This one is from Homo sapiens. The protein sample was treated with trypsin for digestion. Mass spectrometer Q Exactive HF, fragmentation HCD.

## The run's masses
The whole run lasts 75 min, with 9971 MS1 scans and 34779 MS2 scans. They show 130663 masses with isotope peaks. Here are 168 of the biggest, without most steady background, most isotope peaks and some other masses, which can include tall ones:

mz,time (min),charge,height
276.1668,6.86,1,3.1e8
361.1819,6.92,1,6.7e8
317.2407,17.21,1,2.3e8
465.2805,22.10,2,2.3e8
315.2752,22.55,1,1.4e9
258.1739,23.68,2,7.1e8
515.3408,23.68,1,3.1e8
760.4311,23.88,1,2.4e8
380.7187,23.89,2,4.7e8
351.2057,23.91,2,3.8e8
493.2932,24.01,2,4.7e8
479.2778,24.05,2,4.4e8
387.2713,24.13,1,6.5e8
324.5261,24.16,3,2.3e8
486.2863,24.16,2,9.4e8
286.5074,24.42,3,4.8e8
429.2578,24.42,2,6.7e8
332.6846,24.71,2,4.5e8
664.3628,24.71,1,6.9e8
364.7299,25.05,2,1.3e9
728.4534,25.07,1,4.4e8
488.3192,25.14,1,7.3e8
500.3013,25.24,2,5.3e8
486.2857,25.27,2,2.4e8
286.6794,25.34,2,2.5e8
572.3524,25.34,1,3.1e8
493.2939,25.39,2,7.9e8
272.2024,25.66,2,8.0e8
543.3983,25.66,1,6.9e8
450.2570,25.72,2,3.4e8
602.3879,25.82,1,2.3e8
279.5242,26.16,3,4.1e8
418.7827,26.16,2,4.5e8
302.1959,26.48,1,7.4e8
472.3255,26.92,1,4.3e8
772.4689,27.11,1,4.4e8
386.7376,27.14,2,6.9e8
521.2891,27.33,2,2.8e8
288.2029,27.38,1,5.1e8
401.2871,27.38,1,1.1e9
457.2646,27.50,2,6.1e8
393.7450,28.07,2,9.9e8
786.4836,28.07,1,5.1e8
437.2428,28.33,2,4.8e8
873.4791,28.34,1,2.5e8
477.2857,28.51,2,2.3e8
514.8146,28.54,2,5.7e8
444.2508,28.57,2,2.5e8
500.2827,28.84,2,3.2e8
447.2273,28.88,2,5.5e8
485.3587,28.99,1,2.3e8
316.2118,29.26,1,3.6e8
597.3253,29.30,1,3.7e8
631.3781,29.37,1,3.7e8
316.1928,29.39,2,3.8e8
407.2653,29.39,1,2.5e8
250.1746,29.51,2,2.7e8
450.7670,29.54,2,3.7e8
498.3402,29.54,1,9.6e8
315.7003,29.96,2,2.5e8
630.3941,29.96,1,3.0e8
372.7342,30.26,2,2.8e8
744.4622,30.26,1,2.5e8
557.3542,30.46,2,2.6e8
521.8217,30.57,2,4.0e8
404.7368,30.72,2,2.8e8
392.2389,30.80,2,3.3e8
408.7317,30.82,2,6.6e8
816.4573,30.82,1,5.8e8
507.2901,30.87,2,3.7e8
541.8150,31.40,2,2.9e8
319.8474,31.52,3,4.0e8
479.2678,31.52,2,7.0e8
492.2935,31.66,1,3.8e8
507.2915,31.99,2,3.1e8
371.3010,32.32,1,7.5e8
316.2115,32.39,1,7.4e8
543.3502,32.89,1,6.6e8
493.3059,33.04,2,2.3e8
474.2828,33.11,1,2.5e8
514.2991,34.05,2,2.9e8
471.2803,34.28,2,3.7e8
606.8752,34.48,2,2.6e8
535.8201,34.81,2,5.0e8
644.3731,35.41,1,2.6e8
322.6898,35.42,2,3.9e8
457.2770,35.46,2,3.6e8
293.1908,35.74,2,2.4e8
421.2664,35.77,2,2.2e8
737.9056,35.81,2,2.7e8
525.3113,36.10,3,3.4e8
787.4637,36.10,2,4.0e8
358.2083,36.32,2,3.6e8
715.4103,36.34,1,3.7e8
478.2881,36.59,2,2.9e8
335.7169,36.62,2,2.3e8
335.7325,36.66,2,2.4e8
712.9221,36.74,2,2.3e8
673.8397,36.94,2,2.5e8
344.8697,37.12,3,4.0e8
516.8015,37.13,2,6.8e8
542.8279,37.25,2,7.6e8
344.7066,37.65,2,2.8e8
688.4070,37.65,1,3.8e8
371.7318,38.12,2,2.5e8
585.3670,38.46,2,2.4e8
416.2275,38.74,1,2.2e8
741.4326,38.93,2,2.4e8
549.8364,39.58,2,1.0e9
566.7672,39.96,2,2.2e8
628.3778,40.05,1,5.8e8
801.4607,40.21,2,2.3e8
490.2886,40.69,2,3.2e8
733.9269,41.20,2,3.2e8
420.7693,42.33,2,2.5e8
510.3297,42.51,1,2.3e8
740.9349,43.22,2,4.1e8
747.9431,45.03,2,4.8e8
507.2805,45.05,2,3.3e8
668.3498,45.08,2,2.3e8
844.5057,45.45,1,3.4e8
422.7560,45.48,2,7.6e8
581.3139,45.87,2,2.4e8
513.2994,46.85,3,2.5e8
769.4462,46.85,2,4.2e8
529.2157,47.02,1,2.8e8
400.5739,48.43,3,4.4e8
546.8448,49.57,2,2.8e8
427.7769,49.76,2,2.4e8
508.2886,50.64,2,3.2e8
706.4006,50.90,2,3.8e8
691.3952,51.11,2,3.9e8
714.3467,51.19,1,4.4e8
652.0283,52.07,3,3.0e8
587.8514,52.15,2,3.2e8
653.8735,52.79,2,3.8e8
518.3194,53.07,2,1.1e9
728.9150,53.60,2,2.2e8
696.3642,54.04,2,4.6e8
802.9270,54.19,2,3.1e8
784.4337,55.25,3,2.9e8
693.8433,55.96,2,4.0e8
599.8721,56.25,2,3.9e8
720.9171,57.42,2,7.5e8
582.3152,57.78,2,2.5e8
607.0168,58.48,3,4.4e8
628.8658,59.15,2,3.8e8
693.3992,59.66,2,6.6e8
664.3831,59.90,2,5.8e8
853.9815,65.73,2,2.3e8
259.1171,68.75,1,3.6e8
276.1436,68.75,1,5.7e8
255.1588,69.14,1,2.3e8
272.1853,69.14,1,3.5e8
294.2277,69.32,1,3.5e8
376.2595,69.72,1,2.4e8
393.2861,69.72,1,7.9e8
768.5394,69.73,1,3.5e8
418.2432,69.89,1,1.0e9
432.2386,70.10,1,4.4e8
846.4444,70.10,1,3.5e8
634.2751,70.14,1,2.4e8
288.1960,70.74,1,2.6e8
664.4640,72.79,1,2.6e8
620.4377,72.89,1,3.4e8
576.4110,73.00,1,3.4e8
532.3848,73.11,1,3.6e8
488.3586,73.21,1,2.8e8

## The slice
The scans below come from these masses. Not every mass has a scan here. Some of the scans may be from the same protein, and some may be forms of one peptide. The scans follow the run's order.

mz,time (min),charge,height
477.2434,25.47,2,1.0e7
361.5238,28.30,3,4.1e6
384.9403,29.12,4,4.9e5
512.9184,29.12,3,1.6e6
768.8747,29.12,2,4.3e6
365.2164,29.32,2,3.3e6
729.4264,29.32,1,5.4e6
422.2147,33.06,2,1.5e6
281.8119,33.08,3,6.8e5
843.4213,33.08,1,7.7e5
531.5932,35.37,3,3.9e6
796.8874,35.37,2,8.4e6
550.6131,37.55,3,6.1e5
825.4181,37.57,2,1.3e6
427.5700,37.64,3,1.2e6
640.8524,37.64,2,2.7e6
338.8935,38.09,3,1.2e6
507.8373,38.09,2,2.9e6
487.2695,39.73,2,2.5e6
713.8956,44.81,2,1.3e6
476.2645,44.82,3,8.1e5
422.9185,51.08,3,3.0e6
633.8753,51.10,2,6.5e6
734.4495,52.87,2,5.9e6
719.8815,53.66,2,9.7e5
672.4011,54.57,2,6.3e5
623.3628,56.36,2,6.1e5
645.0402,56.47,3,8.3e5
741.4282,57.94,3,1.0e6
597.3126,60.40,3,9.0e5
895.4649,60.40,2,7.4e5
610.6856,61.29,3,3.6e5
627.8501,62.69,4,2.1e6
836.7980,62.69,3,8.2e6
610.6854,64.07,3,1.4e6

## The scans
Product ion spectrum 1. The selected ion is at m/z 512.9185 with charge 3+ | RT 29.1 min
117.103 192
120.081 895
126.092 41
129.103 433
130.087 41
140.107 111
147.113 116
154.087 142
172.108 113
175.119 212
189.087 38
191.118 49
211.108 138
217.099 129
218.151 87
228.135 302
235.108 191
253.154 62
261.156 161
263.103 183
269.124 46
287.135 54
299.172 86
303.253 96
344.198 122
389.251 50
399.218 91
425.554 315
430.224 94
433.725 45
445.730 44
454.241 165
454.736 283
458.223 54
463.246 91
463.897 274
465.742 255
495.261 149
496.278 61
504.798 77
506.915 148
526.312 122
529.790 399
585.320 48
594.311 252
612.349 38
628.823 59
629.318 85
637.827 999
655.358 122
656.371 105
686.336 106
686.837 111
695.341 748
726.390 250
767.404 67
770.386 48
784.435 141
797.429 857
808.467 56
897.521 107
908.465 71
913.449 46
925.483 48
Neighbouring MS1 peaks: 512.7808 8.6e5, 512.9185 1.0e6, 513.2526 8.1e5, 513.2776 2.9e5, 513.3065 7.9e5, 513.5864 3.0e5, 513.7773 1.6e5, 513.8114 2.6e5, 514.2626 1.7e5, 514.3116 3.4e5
Candidate peptides:
- FDSEKAGDREVQR [secure]
Peak annotations: 175.119 [y1] | 344.198 [y5++] | 430.224 [y7++] | 465.742 [y8++] | 529.790 [y9++] | 594.311 [y10++] | 637.827 [y11++] | 425.554 [y11+++] | 695.341 [y12++] | 463.897 [y12+++] | 263.103 [b2] | 913.449 [y8-NH3] | 628.823 [y11-H2O++] | 629.318 [y11-NH3++] | 686.336 [y12-H2O++] | 235.108 [a2] | 506.915 [parent-H2O+++] | 228.135 [VQ internal] | 120.081 [F immonium] | 686.837 [y12-H2O++ M+1]

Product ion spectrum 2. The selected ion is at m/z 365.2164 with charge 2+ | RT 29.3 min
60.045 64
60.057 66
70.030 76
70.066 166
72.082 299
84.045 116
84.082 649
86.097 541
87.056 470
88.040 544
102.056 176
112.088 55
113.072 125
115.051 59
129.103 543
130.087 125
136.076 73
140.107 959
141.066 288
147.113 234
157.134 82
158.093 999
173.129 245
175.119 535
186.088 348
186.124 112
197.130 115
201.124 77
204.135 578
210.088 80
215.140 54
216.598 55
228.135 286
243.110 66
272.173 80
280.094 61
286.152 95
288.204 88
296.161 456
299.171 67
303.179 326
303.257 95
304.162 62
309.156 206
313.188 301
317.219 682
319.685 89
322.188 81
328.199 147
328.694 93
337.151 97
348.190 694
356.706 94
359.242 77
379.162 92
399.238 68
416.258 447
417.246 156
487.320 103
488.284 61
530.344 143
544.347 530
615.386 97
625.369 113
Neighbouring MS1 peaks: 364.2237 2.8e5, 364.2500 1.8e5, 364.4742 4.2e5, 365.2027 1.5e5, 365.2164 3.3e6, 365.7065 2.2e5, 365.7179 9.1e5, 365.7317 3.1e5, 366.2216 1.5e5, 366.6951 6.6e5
Candidate peptides:
- NAGAVIGK [secure]
Peak annotations: 147.113 [y1] | 204.135 [y2] | 317.219 [y3] | 544.347 [y6] | 615.386 [y7] | 186.088 [b2] | 243.110 [b3] | 129.103 [y1-H2O] | 130.087 [y1-NH3] | 186.124 [y2-H2O] | 87.056 [a1] | 158.093 [a2] | 356.706 [parent-NH3++] | 228.135 [GAV internal] | 299.171 [AGAV internal] | 72.082 [V immonium] | 84.082 [K-NH3 immonium] | 86.097 [L/I immonium]

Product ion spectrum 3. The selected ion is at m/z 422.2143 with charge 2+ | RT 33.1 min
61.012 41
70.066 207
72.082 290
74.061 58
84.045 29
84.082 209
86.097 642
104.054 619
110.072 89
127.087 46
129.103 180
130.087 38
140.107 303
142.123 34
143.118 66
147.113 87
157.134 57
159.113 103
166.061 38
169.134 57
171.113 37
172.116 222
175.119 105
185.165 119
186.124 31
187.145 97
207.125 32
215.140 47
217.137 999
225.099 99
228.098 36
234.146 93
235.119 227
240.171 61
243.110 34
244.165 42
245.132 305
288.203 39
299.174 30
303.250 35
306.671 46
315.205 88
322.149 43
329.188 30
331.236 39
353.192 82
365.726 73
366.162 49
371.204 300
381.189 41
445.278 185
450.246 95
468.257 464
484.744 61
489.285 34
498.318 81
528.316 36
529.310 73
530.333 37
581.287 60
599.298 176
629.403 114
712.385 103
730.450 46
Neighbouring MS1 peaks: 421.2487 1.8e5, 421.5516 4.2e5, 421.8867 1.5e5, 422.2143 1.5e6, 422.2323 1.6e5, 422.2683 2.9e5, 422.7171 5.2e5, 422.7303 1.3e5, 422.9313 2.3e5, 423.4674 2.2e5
Candidate peptides:
- MLMPHSK [secure]
Peak annotations: 147.113 [y1] | 234.146 [y2] | 371.204 [y3] | 468.257 [y4] | 599.298 [y5] | 712.385 [y6] | 245.132 [b2] | 129.103 [y1-H2O] | 130.087 [y1-NH3] | 353.192 [y3-H2O] | 450.246 [y4-H2O] | 581.287 [y5-H2O] | 217.137 [a2] | 207.125 [PH-CO internal] | 225.099 [HS internal] | 235.119 [PH internal] | 322.149 [PHS internal] | 366.162 [MPH internal] | 70.066 [P immonium] | 84.082 [K-NH3 immonium] | 86.097 [L/I immonium] | 104.054 [M immonium] | 110.072 [H immonium]

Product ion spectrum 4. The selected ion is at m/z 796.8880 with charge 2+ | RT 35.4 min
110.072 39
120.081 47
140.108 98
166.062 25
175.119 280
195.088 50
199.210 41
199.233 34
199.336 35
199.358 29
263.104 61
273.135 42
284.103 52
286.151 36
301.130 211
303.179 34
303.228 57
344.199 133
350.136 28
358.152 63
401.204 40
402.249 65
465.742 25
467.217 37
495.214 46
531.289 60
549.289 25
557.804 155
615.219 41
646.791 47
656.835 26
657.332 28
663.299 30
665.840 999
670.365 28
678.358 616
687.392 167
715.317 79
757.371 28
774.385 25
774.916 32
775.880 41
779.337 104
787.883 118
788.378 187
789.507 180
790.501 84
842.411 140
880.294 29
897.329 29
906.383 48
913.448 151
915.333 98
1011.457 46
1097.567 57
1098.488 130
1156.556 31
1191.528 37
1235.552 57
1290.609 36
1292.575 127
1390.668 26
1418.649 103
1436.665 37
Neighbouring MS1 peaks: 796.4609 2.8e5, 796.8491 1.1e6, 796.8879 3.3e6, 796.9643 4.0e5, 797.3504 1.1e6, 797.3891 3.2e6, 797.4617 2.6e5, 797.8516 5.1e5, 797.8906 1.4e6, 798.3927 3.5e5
Relative to scan 1, this peptide measures about 56.03 Da heavier. Shared peaks include scan 1's b2, y1 and y8++. Moved by the same mass, divided by the ion's charge: that scan's y9++ to 557.804, y11++ to 665.840.
Candidate peptides:
- FDSEK(prop)AGDREVQR [probable]
Peak annotations: 175.119 [y1] | 303.179 [y2] | 402.249 [y3] | 531.289 [y4] | 687.392 [y5] | 465.742 [y8++] | 557.804 [y9++] | 665.840 [y11++] | 263.104 [b2] | 350.136 [b3] | 663.299 [b5] | 906.383 [b8] | 1191.528 [b10] | 1290.609 [b11] | 1418.649 [b12] | 286.151 [y2-NH3] | 670.365 [y5-NH3] | 842.411 [y7-NH3] | 913.448 [y8-NH3] | 1097.567 [y9-NH3] | 549.289 [y9-NH3++] | 656.835 [y11-H2O++] | 657.332 [y11-NH3++] | 1390.668 [a12] | 787.883 [parent-H2O++] | 788.378 [parent-NH3++] | 401.204 [SEK(prop) internal] | 120.081 [F immonium]

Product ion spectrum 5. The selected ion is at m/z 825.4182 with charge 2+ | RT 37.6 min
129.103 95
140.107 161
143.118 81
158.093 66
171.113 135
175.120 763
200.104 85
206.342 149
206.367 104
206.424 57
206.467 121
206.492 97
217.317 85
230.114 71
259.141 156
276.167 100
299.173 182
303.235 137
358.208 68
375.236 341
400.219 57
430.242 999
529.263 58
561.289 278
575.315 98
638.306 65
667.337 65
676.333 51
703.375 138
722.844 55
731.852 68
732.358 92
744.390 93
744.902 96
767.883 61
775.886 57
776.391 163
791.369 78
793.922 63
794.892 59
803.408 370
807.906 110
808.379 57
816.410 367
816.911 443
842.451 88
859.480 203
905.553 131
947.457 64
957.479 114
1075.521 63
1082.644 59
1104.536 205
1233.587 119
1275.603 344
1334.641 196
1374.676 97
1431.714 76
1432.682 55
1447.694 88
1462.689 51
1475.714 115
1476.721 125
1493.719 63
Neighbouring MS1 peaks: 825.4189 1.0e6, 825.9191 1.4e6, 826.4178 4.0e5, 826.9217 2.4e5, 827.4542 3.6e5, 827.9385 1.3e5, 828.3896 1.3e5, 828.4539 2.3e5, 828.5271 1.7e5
Candidate peptides:
- VAQTEFDRQAEVTR [secure]
Peak annotations: 175.120 [y1] | 276.167 [y2] | 375.236 [y3] | 575.315 [y5] | 703.375 [y6] | 859.480 [y7] | 430.242 [y7++] | 561.289 [y9++] | 775.886 [y13++] | 171.113 [b2] | 299.173 [b3] | 400.219 [b4] | 529.263 [b5] | 676.333 [b6] | 791.369 [b7] | 947.457 [b8] | 1075.521 [b9] | 1275.603 [b11] | 638.306 [b11++] | 1374.676 [b12] | 1475.714 [b13] | 158.093 [y1-NH3] | 259.141 [y2-NH3] | 358.208 [y3-NH3] | 842.451 [y7-NH3] | 957.479 [y8-NH3] | 1104.536 [y9-NH3] | 1233.587 [y10-NH3] | 1334.641 [y11-NH3] | 667.337 [y11-H2O++] | 1462.689 [y12-NH3] | 731.852 [y12-NH3++] | 143.118 [a2] | 816.410 [parent-H2O++] | 816.911 [parent-NH3++] | 200.104 [AQ internal] | 230.114 [QT internal] | 732.358 [y12-NH3++ M+1] | 1476.721 [b13 M+1]

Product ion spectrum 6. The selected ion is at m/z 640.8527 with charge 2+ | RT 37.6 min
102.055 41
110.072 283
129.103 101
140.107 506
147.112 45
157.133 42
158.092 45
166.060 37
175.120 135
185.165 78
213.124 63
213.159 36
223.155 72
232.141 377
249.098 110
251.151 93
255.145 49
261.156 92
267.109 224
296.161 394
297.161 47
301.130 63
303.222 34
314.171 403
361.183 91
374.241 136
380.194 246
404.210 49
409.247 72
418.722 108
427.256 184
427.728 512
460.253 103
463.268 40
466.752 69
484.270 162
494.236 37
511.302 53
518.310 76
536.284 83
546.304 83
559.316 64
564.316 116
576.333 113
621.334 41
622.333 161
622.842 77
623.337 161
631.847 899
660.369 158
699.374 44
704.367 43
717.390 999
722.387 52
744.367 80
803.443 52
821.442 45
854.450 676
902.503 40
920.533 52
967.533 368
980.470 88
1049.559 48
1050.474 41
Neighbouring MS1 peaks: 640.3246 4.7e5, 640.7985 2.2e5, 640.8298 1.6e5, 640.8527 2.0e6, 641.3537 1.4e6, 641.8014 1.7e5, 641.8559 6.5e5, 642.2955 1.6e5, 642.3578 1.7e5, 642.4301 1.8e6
Candidate peptides:
- EK(prop)LHGTVVEGR [probable]
Peak annotations: 175.120 [y1] | 232.141 [y2] | 361.183 [y3] | 460.253 [y4] | 559.316 [y5] | 660.369 [y6] | 717.390 [y7] | 854.450 [y8] | 427.728 [y8++] | 967.533 [y9] | 484.270 [y9++] | 576.333 [y10++] | 314.171 [b2] | 427.256 [b3] | 564.316 [b4] | 621.334 [b5] | 722.387 [b6] | 1049.559 [b9] | 158.092 [y1-NH3] | 699.374 [y7-H2O] | 418.722 [y8-H2O++] | 296.161 [b2-H2O] | 409.247 [b3-H2O] | 546.304 [b4-H2O] | 704.367 [b6-H2O] | 803.443 [b7-H2O] | 902.503 [b8-H2O] | 102.055 [a1] | 631.847 [parent-H2O++] | 223.155 [LH-CO internal] | 251.151 [LH internal] | 110.072 [H immonium]

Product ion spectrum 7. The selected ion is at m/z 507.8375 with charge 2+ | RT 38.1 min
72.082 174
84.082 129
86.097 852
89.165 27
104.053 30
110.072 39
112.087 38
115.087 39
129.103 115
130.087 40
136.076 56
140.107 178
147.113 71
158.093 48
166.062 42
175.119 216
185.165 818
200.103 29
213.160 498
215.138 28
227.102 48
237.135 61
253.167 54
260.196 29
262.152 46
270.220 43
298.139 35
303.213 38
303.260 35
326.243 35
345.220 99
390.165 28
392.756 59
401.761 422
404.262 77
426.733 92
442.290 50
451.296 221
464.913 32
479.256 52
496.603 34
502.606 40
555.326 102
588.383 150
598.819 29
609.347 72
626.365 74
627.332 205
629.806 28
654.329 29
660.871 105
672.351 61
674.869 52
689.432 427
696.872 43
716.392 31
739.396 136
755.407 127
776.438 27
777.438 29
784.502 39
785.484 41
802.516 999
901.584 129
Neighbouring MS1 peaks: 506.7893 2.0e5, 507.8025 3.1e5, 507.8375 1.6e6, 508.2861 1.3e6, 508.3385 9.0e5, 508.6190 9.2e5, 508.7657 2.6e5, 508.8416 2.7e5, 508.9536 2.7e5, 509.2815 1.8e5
Candidate peptides:
- IVLTK(prop)TKR [probable]
Peak annotations: 175.119 [y1] | 303.213 [y2] | 404.262 [y3] | 588.383 [y4] | 689.432 [y5] | 345.220 [y5++] | 802.516 [y6] | 401.761 [y6++] | 901.584 [y7] | 451.296 [y7++] | 213.160 [b2] | 326.243 [b3] | 158.093 [y1-NH3] | 784.502 [y6-H2O] | 785.484 [y6-NH3] | 392.756 [y6-H2O++] | 442.290 [y7-H2O++] | 185.165 [a2] | 215.138 [LT internal] | 72.082 [V immonium] | 84.082 [K-NH3 immonium] | 86.097 [L/I immonium] | 112.087 [R-NH3 immonium]

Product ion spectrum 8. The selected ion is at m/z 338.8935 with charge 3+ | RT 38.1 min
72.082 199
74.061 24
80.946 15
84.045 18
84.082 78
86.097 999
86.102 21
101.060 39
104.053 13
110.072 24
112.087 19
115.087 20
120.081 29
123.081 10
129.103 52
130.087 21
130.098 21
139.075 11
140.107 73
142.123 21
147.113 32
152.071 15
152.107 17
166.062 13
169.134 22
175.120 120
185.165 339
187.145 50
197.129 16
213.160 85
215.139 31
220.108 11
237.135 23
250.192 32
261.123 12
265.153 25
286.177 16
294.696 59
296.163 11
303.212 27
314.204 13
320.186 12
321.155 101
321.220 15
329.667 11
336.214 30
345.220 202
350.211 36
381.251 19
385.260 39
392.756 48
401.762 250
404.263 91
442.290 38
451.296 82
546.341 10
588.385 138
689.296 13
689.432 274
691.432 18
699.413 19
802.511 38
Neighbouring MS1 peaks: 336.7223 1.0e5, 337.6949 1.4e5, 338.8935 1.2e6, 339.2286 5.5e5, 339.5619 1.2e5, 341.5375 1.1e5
Same neutral mass as scan 7, in a different charge state and at about the same time. Shared peaks include that scan's y2, y3, y4, y5, y5++, y6, y6++ and y7++.
Candidate peptides:
- IVLTK(prop)TKR [probable]
Peak annotations: 175.120 [y1] | 303.212 [y2] | 404.263 [y3] | 588.385 [y4] | 294.696 [y4++] | 689.432 [y5] | 345.220 [y5++] | 802.511 [y6] | 401.762 [y6++] | 451.296 [y7++] | 213.160 [b2] | 336.214 [y5-H2O++] | 392.756 [y6-H2O++] | 442.290 [y7-H2O++] | 185.165 [a2] | 187.145 [LT-CO internal] | 197.129 [LT-H2O internal] | 215.139 [LT internal] | 286.177 [TK(prop) internal] | 72.082 [V immonium] | 74.061 [T immonium] | 84.082 [K-NH3 immonium] | 86.097 [L/I immonium] | 112.087 [R-NH3 immonium]

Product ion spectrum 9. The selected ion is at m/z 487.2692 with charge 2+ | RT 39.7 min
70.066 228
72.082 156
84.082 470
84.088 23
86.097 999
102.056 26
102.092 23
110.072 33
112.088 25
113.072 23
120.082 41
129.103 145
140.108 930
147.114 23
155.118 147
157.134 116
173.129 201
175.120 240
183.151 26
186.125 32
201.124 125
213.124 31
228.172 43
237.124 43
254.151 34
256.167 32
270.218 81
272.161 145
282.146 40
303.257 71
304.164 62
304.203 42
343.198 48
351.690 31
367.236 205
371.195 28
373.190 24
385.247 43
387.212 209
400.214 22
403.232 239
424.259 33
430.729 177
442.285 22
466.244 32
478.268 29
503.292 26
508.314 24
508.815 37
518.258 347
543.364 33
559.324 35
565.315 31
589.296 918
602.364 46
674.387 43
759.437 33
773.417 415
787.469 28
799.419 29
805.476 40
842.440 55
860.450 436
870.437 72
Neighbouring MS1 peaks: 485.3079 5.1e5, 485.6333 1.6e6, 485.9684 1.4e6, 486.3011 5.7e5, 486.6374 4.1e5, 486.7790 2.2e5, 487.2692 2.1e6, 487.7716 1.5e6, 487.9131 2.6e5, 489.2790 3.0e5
Candidate peptides:
- LSK(prop)ADVER [probable]
Peak annotations: 175.120 [y1] | 304.164 [y2] | 403.232 [y3] | 518.258 [y4] | 589.296 [y5] | 773.417 [y6] | 387.212 [y6++] | 860.450 [y7] | 430.729 [y7++] | 201.124 [b2] | 385.247 [b3] | 799.419 [b7] | 400.214 [b7++] | 842.440 [y7-H2O] | 367.236 [b3-H2O] | 173.129 [a2] | 478.268 [parent-H2O++] | 228.172 [K(prop)A-CO internal] | 254.151 [SK(prop)-H2O internal] | 256.167 [K(prop)A internal] | 272.161 [SK(prop) internal] | 343.198 [SK(prop)A internal] | 371.195 [K(prop)AD internal] | 72.082 [V immonium] | 86.097 [L/I immonium] | 102.056 [E immonium] | 112.088 [R-NH3 immonium]

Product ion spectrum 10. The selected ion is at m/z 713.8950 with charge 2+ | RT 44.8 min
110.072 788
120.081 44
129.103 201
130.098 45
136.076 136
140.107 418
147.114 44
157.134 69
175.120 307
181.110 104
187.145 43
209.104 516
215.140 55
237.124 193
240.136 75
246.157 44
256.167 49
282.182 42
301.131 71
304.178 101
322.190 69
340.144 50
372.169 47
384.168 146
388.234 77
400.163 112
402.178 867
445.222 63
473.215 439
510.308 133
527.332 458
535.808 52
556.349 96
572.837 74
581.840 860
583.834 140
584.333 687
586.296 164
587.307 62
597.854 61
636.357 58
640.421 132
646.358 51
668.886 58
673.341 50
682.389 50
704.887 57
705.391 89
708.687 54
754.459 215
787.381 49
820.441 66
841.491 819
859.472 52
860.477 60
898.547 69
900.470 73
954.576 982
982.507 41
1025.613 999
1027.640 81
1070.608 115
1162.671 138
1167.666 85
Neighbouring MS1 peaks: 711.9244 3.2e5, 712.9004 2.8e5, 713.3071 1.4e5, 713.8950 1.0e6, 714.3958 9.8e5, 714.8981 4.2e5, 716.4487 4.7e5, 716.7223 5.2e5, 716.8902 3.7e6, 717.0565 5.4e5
Candidate peptides:
- TYHALSNLPK(prop)AR [probable]
Peak annotations: 175.120 [y1] | 246.157 [y2] | 527.332 [y4] | 640.421 [y5] | 754.459 [y6] | 841.491 [y7] | 954.576 [y8] | 1025.613 [y9] | 1162.671 [y10] | 581.840 [y10++] | 402.178 [b3] | 473.215 [b4] | 586.296 [b5] | 787.381 [b7] | 510.308 [y4-NH3] | 572.837 [y10-H2O++] | 384.168 [b3-H2O] | 237.124 [a2] | 445.222 [a4] | 704.887 [parent-H2O++] | 181.110 [HA-CO internal] | 209.104 [HA internal] | 256.167 [K(prop)A internal] | 282.182 [PK(prop) internal] | 301.131 [YH internal] | 322.190 [HAL internal] | 372.169 [YHA internal] | 110.072 [H immonium] | 136.076 [Y immonium] | 705.391 [parent-H2O++ M+1]

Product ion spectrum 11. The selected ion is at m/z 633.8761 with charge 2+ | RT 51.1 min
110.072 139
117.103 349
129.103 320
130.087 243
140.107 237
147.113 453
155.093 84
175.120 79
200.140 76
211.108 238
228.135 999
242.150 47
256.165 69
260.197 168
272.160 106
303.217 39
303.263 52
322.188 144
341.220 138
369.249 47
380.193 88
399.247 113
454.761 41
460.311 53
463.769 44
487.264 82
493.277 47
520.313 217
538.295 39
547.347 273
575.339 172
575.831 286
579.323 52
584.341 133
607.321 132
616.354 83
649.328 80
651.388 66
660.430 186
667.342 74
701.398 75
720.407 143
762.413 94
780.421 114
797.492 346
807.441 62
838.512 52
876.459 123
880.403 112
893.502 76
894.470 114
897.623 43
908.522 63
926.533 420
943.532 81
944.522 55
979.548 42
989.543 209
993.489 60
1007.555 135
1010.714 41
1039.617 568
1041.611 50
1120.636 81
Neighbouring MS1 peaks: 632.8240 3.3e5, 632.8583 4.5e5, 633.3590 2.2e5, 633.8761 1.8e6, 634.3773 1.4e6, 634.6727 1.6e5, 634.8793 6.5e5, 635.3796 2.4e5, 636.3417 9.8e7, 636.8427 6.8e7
Candidate peptides:
- VQIEHISSLIK [secure]
Peak annotations: 147.113 [y1] | 260.197 [y2] | 460.311 [y4] | 547.347 [y5] | 660.430 [y6] | 797.492 [y7] | 399.247 [y7++] | 926.533 [y8] | 463.769 [y8++] | 1039.617 [y9] | 520.313 [y9++] | 584.341 [y10++] | 228.135 [b2] | 341.220 [b3] | 607.321 [b5] | 720.407 [b6] | 807.441 [b7] | 894.470 [b8] | 1007.555 [b9] | 1120.636 [b10] | 129.103 [y1-H2O] | 130.087 [y1-NH3] | 908.522 [y8-H2O] | 454.761 [y8-H2O++] | 575.339 [y10-H2O++] | 575.831 [y10-NH3++] | 211.108 [b2-NH3] | 876.459 [b8-H2O] | 989.543 [b9-H2O] | 200.140 [a2] | 579.323 [a5] | 242.150 [QI internal] | 380.193 [IEH internal] | 493.277 [IEHI internal] | 110.072 [H immonium]

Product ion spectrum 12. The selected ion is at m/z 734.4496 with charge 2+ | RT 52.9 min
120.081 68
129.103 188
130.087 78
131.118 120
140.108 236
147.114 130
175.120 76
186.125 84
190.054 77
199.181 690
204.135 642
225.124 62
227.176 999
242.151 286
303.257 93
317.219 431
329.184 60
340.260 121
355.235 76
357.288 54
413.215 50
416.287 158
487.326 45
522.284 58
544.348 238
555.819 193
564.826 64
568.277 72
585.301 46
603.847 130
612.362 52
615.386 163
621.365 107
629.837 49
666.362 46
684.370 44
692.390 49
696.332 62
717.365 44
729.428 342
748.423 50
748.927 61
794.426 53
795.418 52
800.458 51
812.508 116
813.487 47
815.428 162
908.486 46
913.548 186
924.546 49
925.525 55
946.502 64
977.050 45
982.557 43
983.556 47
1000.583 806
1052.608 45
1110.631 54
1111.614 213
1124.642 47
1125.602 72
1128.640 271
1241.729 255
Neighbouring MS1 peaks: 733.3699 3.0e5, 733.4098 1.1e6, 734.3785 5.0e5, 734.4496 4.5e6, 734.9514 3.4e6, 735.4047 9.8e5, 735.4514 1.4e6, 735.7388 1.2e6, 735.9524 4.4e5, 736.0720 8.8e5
Against scan 2, this peptide measures about 738.47 Da heavier. Recurring here: scan 2's y1, y2, y3, y6 and y7. Moved by the same mass: that scan's b2 to 924.546 (b8 here).
Candidate peptides:
- ILLQSK(prop)NAGAVIGK [probable]
Peak annotations: 147.114 [y1] | 204.135 [y2] | 317.219 [y3] | 416.287 [y4] | 487.326 [y5] | 544.348 [y6] | 615.386 [y7] | 729.428 [y8] | 913.548 [y9] | 1000.583 [y10] | 1128.640 [y11] | 564.826 [y11++] | 1241.729 [y12] | 621.365 [y12++] | 227.176 [b2] | 340.260 [b3] | 924.546 [b8] | 1052.608 [b10] | 129.103 [y1-H2O] | 130.087 [y1-NH3] | 186.125 [y2-H2O] | 983.556 [y10-NH3] | 1110.631 [y11-H2O] | 1111.614 [y11-NH3] | 555.819 [y11-H2O++] | 612.362 [y12-H2O++] | 199.181 [a2] | 242.151 [LQ internal] | 329.184 [LQS internal] | 355.235 [LLQ internal]

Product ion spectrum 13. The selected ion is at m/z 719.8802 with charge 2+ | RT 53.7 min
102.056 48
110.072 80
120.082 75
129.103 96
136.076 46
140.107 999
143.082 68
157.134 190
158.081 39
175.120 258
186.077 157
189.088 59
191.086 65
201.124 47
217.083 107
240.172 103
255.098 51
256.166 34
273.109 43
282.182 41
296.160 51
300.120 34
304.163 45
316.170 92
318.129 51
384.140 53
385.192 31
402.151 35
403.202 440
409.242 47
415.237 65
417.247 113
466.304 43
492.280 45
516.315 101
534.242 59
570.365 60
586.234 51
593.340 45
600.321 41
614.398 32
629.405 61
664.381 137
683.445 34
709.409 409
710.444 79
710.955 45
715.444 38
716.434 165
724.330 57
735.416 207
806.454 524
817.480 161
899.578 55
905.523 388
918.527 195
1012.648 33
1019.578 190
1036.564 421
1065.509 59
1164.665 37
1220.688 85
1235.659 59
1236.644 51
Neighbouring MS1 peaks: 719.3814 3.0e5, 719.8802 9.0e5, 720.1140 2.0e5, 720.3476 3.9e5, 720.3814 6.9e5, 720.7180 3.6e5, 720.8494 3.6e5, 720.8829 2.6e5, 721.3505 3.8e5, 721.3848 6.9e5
Candidate peptides:
- SMK(prop)MVAAAK(prop)YAR [probable]
Peak annotations: 175.120 [y1] | 593.340 [y4] | 664.381 [y5] | 735.416 [y6] | 806.454 [y7] | 905.523 [y8] | 1036.564 [y9] | 1220.688 [y10] | 403.202 [b3] | 534.242 [b4] | 385.192 [b3-H2O] | 191.086 [a2] | 415.237 [K(prop)MV internal] | 136.076 [Y immonium]

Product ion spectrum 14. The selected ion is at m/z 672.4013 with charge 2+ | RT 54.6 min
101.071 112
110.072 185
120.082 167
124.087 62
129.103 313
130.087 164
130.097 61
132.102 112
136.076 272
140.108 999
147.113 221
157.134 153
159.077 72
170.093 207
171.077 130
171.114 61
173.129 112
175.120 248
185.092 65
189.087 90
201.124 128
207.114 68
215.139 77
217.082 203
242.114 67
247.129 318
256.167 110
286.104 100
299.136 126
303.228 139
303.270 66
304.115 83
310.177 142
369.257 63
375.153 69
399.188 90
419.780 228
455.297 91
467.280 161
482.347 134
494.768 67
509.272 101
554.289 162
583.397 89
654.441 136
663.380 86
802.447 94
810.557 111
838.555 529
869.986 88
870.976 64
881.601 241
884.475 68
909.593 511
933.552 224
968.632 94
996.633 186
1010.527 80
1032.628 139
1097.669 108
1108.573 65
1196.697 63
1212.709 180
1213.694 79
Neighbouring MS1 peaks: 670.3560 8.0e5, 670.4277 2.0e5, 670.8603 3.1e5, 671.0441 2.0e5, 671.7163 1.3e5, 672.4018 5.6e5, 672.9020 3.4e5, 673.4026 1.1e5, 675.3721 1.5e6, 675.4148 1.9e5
Candidate peptides:
- IRVLTAK(prop)ASTDL [probable]
Peak annotations: 132.102 [y1] | 247.129 [y2] | 369.257 [b3] | 482.347 [b4] | 583.397 [b5] | 654.441 [b6] | 838.555 [b7] | 419.780 [b7++] | 909.593 [b8] | 455.297 [b8++] | 996.633 [b9] | 1097.669 [b10] | 1212.709 [b11] | 1213.694 [y11-NH3] | 810.557 [a7] | 881.601 [a8] | 968.632 [a9] | 286.104 [STD-H2O internal] | 304.115 [STD internal] | 375.153 [ASTD internal]

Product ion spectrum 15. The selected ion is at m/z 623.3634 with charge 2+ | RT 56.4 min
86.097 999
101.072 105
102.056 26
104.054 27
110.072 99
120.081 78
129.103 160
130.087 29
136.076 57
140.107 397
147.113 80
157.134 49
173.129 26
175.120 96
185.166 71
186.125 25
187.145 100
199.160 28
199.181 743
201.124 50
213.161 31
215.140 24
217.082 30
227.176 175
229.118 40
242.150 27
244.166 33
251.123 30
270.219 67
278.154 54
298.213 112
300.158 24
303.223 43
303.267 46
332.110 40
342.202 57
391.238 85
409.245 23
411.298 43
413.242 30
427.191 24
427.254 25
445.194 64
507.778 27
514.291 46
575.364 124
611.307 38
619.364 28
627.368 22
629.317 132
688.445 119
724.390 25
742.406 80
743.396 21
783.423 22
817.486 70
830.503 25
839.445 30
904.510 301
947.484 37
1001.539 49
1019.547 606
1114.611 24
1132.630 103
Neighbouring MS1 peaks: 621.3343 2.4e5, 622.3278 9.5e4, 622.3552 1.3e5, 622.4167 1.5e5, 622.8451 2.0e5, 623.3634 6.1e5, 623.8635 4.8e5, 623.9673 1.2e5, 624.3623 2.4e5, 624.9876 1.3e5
Candidate peptides:
- LLDSEIK(prop)IMK [probable]
Peak annotations: 147.113 [y1] | 278.154 [y2] | 391.238 [y3] | 575.364 [y4] | 688.445 [y5] | 817.486 [y6] | 409.245 [y6++] | 1019.547 [y8] | 1132.630 [y9] | 227.176 [b2] | 342.202 [b3] | 129.103 [y1-H2O] | 130.087 [y1-NH3] | 1001.539 [y8-H2O] | 1114.611 [y9-H2O] | 199.181 [a2] | 201.124 [LD-CO internal] | 217.082 [SE internal] | 229.118 [LD internal] | 270.219 [IK(prop)-CO internal] | 298.213 [IK(prop) internal] | 332.110 [DSE internal] | 411.298 [IK(prop)I internal] | 427.254 [EIK(prop) internal] | 445.194 [LDSE internal] | 514.291 [SEIK(prop) internal] | 86.097 [L/I immonium] | 102.056 [E immonium] | 104.054 [M immonium]

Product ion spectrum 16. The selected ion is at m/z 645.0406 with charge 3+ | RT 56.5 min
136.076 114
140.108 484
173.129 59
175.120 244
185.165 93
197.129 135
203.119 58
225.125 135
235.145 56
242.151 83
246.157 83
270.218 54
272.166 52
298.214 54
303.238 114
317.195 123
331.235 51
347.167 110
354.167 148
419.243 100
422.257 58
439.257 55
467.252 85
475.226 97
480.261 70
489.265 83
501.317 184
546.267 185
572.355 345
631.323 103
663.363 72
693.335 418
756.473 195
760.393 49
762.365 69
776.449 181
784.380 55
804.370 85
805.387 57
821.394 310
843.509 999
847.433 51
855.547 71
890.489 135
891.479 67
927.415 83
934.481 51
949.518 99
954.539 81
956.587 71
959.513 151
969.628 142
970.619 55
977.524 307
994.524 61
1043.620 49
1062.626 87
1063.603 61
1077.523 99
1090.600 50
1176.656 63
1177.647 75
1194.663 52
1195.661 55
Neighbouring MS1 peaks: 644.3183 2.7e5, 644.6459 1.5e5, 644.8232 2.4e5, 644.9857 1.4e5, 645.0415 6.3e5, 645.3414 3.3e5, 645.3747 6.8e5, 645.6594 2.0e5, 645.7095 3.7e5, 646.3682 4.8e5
Candidate peptides:
- YVRPFLNSISK(prop)AK(prop)AAR [probable]
Peak annotations: 175.120 [y1] | 246.157 [y2] | 317.195 [y3] | 501.317 [y4] | 572.355 [y5] | 756.473 [y6] | 843.509 [y7] | 422.257 [y7++] | 956.587 [y8] | 1043.620 [y9] | 419.243 [b3] | 663.363 [b5] | 776.449 [b6] | 890.489 [b7] | 977.524 [b8] | 489.265 [b8++] | 1090.600 [b9] | 1177.647 [b10] | 959.513 [b8-H2O] | 480.261 [b8-H2O++] | 235.145 [a2] | 136.076 [Y immonium]

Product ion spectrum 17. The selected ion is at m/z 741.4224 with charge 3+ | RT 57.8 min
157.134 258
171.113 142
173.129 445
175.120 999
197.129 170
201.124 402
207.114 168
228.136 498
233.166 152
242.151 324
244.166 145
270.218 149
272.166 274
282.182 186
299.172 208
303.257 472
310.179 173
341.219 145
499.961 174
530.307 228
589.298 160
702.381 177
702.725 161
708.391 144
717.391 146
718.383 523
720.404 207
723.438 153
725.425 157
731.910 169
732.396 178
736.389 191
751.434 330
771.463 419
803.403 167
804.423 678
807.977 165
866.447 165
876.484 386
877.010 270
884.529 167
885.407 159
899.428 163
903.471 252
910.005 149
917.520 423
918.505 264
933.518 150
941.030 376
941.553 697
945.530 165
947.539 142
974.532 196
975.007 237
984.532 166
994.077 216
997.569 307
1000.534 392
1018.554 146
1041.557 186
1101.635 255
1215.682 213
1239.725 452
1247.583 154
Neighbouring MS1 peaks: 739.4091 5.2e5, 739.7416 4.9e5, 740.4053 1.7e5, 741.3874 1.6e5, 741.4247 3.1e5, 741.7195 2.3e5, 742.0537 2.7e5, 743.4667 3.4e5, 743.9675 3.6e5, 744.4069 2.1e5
Candidate peptides:
- VQIEHISSLIK(prop)LSKADVER picked at isotope +1 [probable]
Peak annotations: 175.120 [y1] | 589.298 [y5] | 717.391 [y6] | 804.423 [y7] | 1101.635 [y9] | 751.434 [y13++] | 807.977 [y14++] | 941.030 [y16++] | 997.569 [y17++] | 228.136 [b2] | 341.219 [b3] | 720.404 [b6]

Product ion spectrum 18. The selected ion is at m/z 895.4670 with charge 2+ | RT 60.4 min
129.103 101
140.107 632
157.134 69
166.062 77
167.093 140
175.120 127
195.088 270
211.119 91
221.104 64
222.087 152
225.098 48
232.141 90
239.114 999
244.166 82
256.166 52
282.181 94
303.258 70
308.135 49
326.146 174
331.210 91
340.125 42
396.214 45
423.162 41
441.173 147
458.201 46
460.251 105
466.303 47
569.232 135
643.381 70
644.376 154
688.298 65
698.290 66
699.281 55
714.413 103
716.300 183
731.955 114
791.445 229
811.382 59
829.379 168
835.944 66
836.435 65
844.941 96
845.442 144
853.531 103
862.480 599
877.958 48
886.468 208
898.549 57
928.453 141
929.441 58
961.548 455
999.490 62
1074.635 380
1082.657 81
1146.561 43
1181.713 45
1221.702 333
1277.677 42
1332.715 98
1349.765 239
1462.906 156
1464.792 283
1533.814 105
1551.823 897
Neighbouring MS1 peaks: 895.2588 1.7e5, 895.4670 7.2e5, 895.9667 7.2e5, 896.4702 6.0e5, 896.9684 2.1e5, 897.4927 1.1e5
Candidate peptides:
- THSDQFLVAFK(prop)EVGR [probable]
Peak annotations: 175.120 [y1] | 232.141 [y2] | 331.210 [y3] | 460.251 [y4] | 644.376 [y5] | 791.445 [y6] | 862.480 [y7] | 961.548 [y8] | 1074.635 [y9] | 1221.702 [y10] | 1349.765 [y11] | 1464.792 [y12] | 1551.823 [y13] | 844.941 [y14++] | 239.114 [b2] | 326.146 [b3] | 441.173 [b4] | 569.232 [b5] | 716.300 [b6] | 829.379 [b7] | 928.453 [b8] | 999.490 [b9] | 1146.561 [b10] | 845.442 [y7-NH3] | 1533.814 [y13-H2O] | 835.944 [y14-H2O++] | 836.435 [y14-NH3++] | 221.104 [b2-H2O] | 308.135 [b3-H2O] | 423.162 [b4-H2O] | 698.290 [b6-H2O] | 699.281 [b6-NH3] | 811.382 [b7-H2O] | 211.119 [a2] | 886.468 [parent-H2O++] | 225.098 [HS internal] | 340.125 [HSD internal]

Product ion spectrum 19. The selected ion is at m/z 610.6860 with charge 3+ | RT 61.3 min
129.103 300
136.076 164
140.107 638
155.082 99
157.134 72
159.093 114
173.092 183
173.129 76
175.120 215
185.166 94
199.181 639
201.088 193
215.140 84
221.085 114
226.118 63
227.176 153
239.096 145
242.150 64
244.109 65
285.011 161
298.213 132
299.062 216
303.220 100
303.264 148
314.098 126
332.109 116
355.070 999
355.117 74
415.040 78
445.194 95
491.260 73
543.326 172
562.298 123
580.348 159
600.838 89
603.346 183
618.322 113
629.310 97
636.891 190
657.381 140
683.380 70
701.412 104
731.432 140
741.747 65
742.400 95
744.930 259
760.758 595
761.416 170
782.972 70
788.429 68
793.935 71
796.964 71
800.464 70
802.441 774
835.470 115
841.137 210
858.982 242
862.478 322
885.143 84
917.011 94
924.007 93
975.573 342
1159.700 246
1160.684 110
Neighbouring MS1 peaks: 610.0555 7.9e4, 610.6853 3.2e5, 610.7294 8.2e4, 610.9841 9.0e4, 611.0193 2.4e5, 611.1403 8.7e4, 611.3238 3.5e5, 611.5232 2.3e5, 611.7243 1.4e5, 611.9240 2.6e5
Against scan 15, this peptide measures about 584.32 Da heavier. Recurring here: that scan's b2. Moved by the same mass, divided by the ion's charge: that scan's y2 to 862.478 (y7 here), y3 to 975.573 (y8 here), y4 to 1159.700 (y9 here), y6++ to 701.412 (y11++ here).
Candidate peptides:
- LLDSEIK(prop)IMKSEVLR [probable]
Peak annotations: 175.120 [y1] | 603.346 [y5] | 862.478 [y7] | 975.573 [y8] | 1159.700 [y9] | 580.348 [y9++] | 636.891 [y10++] | 701.412 [y11++] | 744.930 [y12++] | 802.441 [y13++] | 858.982 [y14++] | 227.176 [b2] | 793.935 [y13-NH3++] | 199.181 [a2] | 314.098 [DSE-H2O internal] | 332.109 [DSE internal] | 445.194 [LDSE internal]

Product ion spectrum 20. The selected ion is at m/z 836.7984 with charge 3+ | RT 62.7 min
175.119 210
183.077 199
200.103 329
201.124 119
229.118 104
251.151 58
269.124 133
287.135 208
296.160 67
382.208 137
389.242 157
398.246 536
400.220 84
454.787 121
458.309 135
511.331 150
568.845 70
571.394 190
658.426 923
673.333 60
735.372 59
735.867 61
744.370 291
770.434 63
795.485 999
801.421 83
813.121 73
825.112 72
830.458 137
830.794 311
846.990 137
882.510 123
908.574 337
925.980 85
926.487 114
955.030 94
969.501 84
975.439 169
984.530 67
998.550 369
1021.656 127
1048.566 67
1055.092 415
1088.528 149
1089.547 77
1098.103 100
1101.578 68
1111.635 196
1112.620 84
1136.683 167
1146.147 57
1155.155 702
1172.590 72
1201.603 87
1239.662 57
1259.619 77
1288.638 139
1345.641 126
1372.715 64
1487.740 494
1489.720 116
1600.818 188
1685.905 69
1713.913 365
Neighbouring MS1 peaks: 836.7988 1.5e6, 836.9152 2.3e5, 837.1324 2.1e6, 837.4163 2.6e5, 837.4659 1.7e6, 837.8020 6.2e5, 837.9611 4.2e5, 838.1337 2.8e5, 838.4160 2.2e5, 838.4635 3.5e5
Candidate peptides:
- AQSLLSTDREASIDILHSIVK(prop)R [probable]
Peak annotations: 175.119 [y1] | 458.309 [y3] | 571.394 [y4] | 658.426 [y5] | 795.485 [y6] | 398.246 [y6++] | 908.574 [y7] | 454.787 [y7++] | 1021.656 [y8] | 511.331 [y8++] | 1136.683 [y9] | 568.845 [y9++] | 846.990 [y14++] | 955.030 [y16++] | 998.550 [y17++] | 1055.092 [y18++] | 1111.635 [y19++] | 1155.155 [y20++] | 770.434 [y20+++] | 813.121 [y21+++] | 200.103 [b2] | 287.135 [b3] | 400.220 [b4] | 1172.590 [b11] | 1259.619 [b12] | 1372.715 [b13] | 1487.740 [b14] | 744.370 [b14++] | 1600.818 [b15] | 1713.913 [b16] | 925.980 [b17++] | 969.501 [b18++] | 389.242 [y6-H2O++] | 1146.147 [y20-H2O++] | 183.077 [b2-NH3] | 269.124 [b3-H2O] | 382.208 [b4-H2O] | 735.372 [b14-H2O++] | 735.867 [b14-NH3++] | 1685.905 [a16] | 830.794 [parent-H2O+++] | 201.124 [SL internal] | 229.118 [ID internal] | 251.151 [LH internal] | 926.487 [b17++ M+1]

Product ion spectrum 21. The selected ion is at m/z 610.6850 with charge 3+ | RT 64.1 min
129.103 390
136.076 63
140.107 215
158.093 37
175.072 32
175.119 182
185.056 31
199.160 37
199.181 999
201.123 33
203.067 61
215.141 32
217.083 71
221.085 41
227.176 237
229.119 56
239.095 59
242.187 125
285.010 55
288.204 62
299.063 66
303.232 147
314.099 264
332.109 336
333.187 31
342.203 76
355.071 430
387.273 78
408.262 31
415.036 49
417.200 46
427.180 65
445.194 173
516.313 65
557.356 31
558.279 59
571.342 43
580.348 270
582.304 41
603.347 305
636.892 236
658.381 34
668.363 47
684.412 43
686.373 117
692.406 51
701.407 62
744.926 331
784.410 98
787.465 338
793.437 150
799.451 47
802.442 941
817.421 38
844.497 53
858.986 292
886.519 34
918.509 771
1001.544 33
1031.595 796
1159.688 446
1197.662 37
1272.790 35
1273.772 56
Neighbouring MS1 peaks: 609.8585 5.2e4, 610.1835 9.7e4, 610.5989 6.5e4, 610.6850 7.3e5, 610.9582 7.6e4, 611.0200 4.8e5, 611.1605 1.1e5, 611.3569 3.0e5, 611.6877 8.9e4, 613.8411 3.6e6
The same precursor as scan 19, but 3 min later. A modification may sit on another residue here, which would move the fragments between the two sites. The peaks in common include that scan's y5, y9, y9++, y10++, y11++, y12++, y13++ and y14++.
Candidate peptides:
- LLDSEIKIMK(prop)SEVLR [probable]
Peak annotations: 175.119 [y1] | 288.204 [y2] | 387.273 [y3] | 516.313 [y4] | 603.347 [y5] | 787.465 [y6] | 918.509 [y7] | 1031.595 [y8] | 1159.688 [y9] | 580.348 [y9++] | 636.892 [y10++] | 701.407 [y11++] | 744.926 [y12++] | 802.442 [y13++] | 858.986 [y14++] | 227.176 [b2] | 342.203 [b3] | 558.279 [b5] | 799.451 [b7] | 158.093 [y1-NH3] | 571.342 [y9-H2O++] | 692.406 [y11-H2O++] | 793.437 [y13-H2O++] | 199.181 [a2] | 175.072 [DS-CO internal] | 185.056 [DS-H2O internal] | 201.123 [LD-CO internal] | 203.067 [DS internal] | 217.083 [SE internal] | 229.119 [LD internal] | 242.187 [IK internal] | 314.099 [DSE-H2O internal] | 332.109 [DSE internal] | 445.194 [LDSE internal]

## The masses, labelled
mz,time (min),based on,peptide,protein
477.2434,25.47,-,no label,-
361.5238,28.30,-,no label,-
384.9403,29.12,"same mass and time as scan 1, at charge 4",FDSEKAGDREVQR,PSMC3
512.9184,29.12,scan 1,FDSEKAGDREVQR,PSMC3
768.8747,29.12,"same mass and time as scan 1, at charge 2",FDSEKAGDREVQR,PSMC3
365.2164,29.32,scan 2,NAGAVIGK,HNRNPK
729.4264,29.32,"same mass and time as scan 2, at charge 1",NAGAVIGK,HNRNPK
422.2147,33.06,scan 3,MLMPHSK,BRIX1
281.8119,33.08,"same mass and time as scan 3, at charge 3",MLMPHSK,BRIX1
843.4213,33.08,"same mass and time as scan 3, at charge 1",MLMPHSK,BRIX1
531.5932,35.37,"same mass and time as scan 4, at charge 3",FDSEK(prop)AGDREVQR,PSMC3
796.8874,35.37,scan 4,FDSEK(prop)AGDREVQR,PSMC3
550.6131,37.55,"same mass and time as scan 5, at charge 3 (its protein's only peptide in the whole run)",VAQTEFDRQAEVTR,SH3GLB2 (rests on one peptide)
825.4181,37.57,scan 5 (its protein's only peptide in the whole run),VAQTEFDRQAEVTR,SH3GLB2 (rests on one peptide)
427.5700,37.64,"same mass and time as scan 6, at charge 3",EK(prop)LHGTVVEGR,RBFOX1 (or a close relative)
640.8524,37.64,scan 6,EK(prop)LHGTVVEGR,RBFOX1 (or a close relative)
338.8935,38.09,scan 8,IVLTK(prop)TKR,NUDCD2
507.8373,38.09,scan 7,IVLTK(prop)TKR,NUDCD2
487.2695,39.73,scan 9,LSK(prop)ADVER,PSMD11
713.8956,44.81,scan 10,TYHALSNLPK(prop)AR,PSMD11
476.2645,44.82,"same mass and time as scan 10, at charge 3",TYHALSNLPK(prop)AR,PSMD11
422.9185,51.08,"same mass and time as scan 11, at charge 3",VQIEHISSLIK,PSMD11
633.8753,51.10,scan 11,VQIEHISSLIK,PSMD11
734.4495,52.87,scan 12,ILLQSK(prop)NAGAVIGK,HNRNPK
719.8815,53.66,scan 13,SMK(prop)MVAAAK(prop)YAR,ATP5F1C
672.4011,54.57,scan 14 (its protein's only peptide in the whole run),IRVLTAK(prop)ASTDL,LPP (rests on one peptide)
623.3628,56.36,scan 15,LLDSEIK(prop)IMK,PSMC3
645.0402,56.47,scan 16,YVRPFLNSISK(prop)AK(prop)AAR,PSMD11
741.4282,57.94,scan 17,VQIEHISSLIK(prop)LSKADVER picked at isotope +1,PSMD11
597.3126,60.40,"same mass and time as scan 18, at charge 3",THSDQFLVAFK(prop)EVGR,ATP5F1C
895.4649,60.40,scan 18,THSDQFLVAFK(prop)EVGR,ATP5F1C
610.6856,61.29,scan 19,LLDSEIK(prop)IMKSEVLR,PSMC3
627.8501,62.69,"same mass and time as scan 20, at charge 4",AQSLLSTDREASIDILHSIVK(prop)R,PSMD11
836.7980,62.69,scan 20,AQSLLSTDREASIDILHSIVK(prop)R,PSMD11
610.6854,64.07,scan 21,LLDSEIKIMK(prop)SEVLR,PSMC3

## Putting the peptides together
- Scans 1, 4, 15, 19 and 21: 3 peptides of 26S proteasome regulatory subunit 6A (PSMC3, P17980). These scans cover residues 47-61 and 296-308 of its 439 residues.
- Scans 2 and 12: 2 peptides of Heterogeneous nuclear ribonucleoprotein K (HNRNPK, P61978). These scans cover residues 47-60 of its 463 residues.
- Scans 9, 10, 11, 16, 17 and 20: 6 peptides of 26S proteasome non-ATPase regulatory subunit 11 (PSMD11, O00231). These scans cover residues 12-33, 72-87, 176-187 and 345-363 of its 422 residues.
- Scans 13 and 18: 2 peptides of ATP synthase F(1) complex subunit gamma, mitochondrial (ATP5F1C, P36542). These scans cover residues 47-58 and 144-158 of its 298 residues.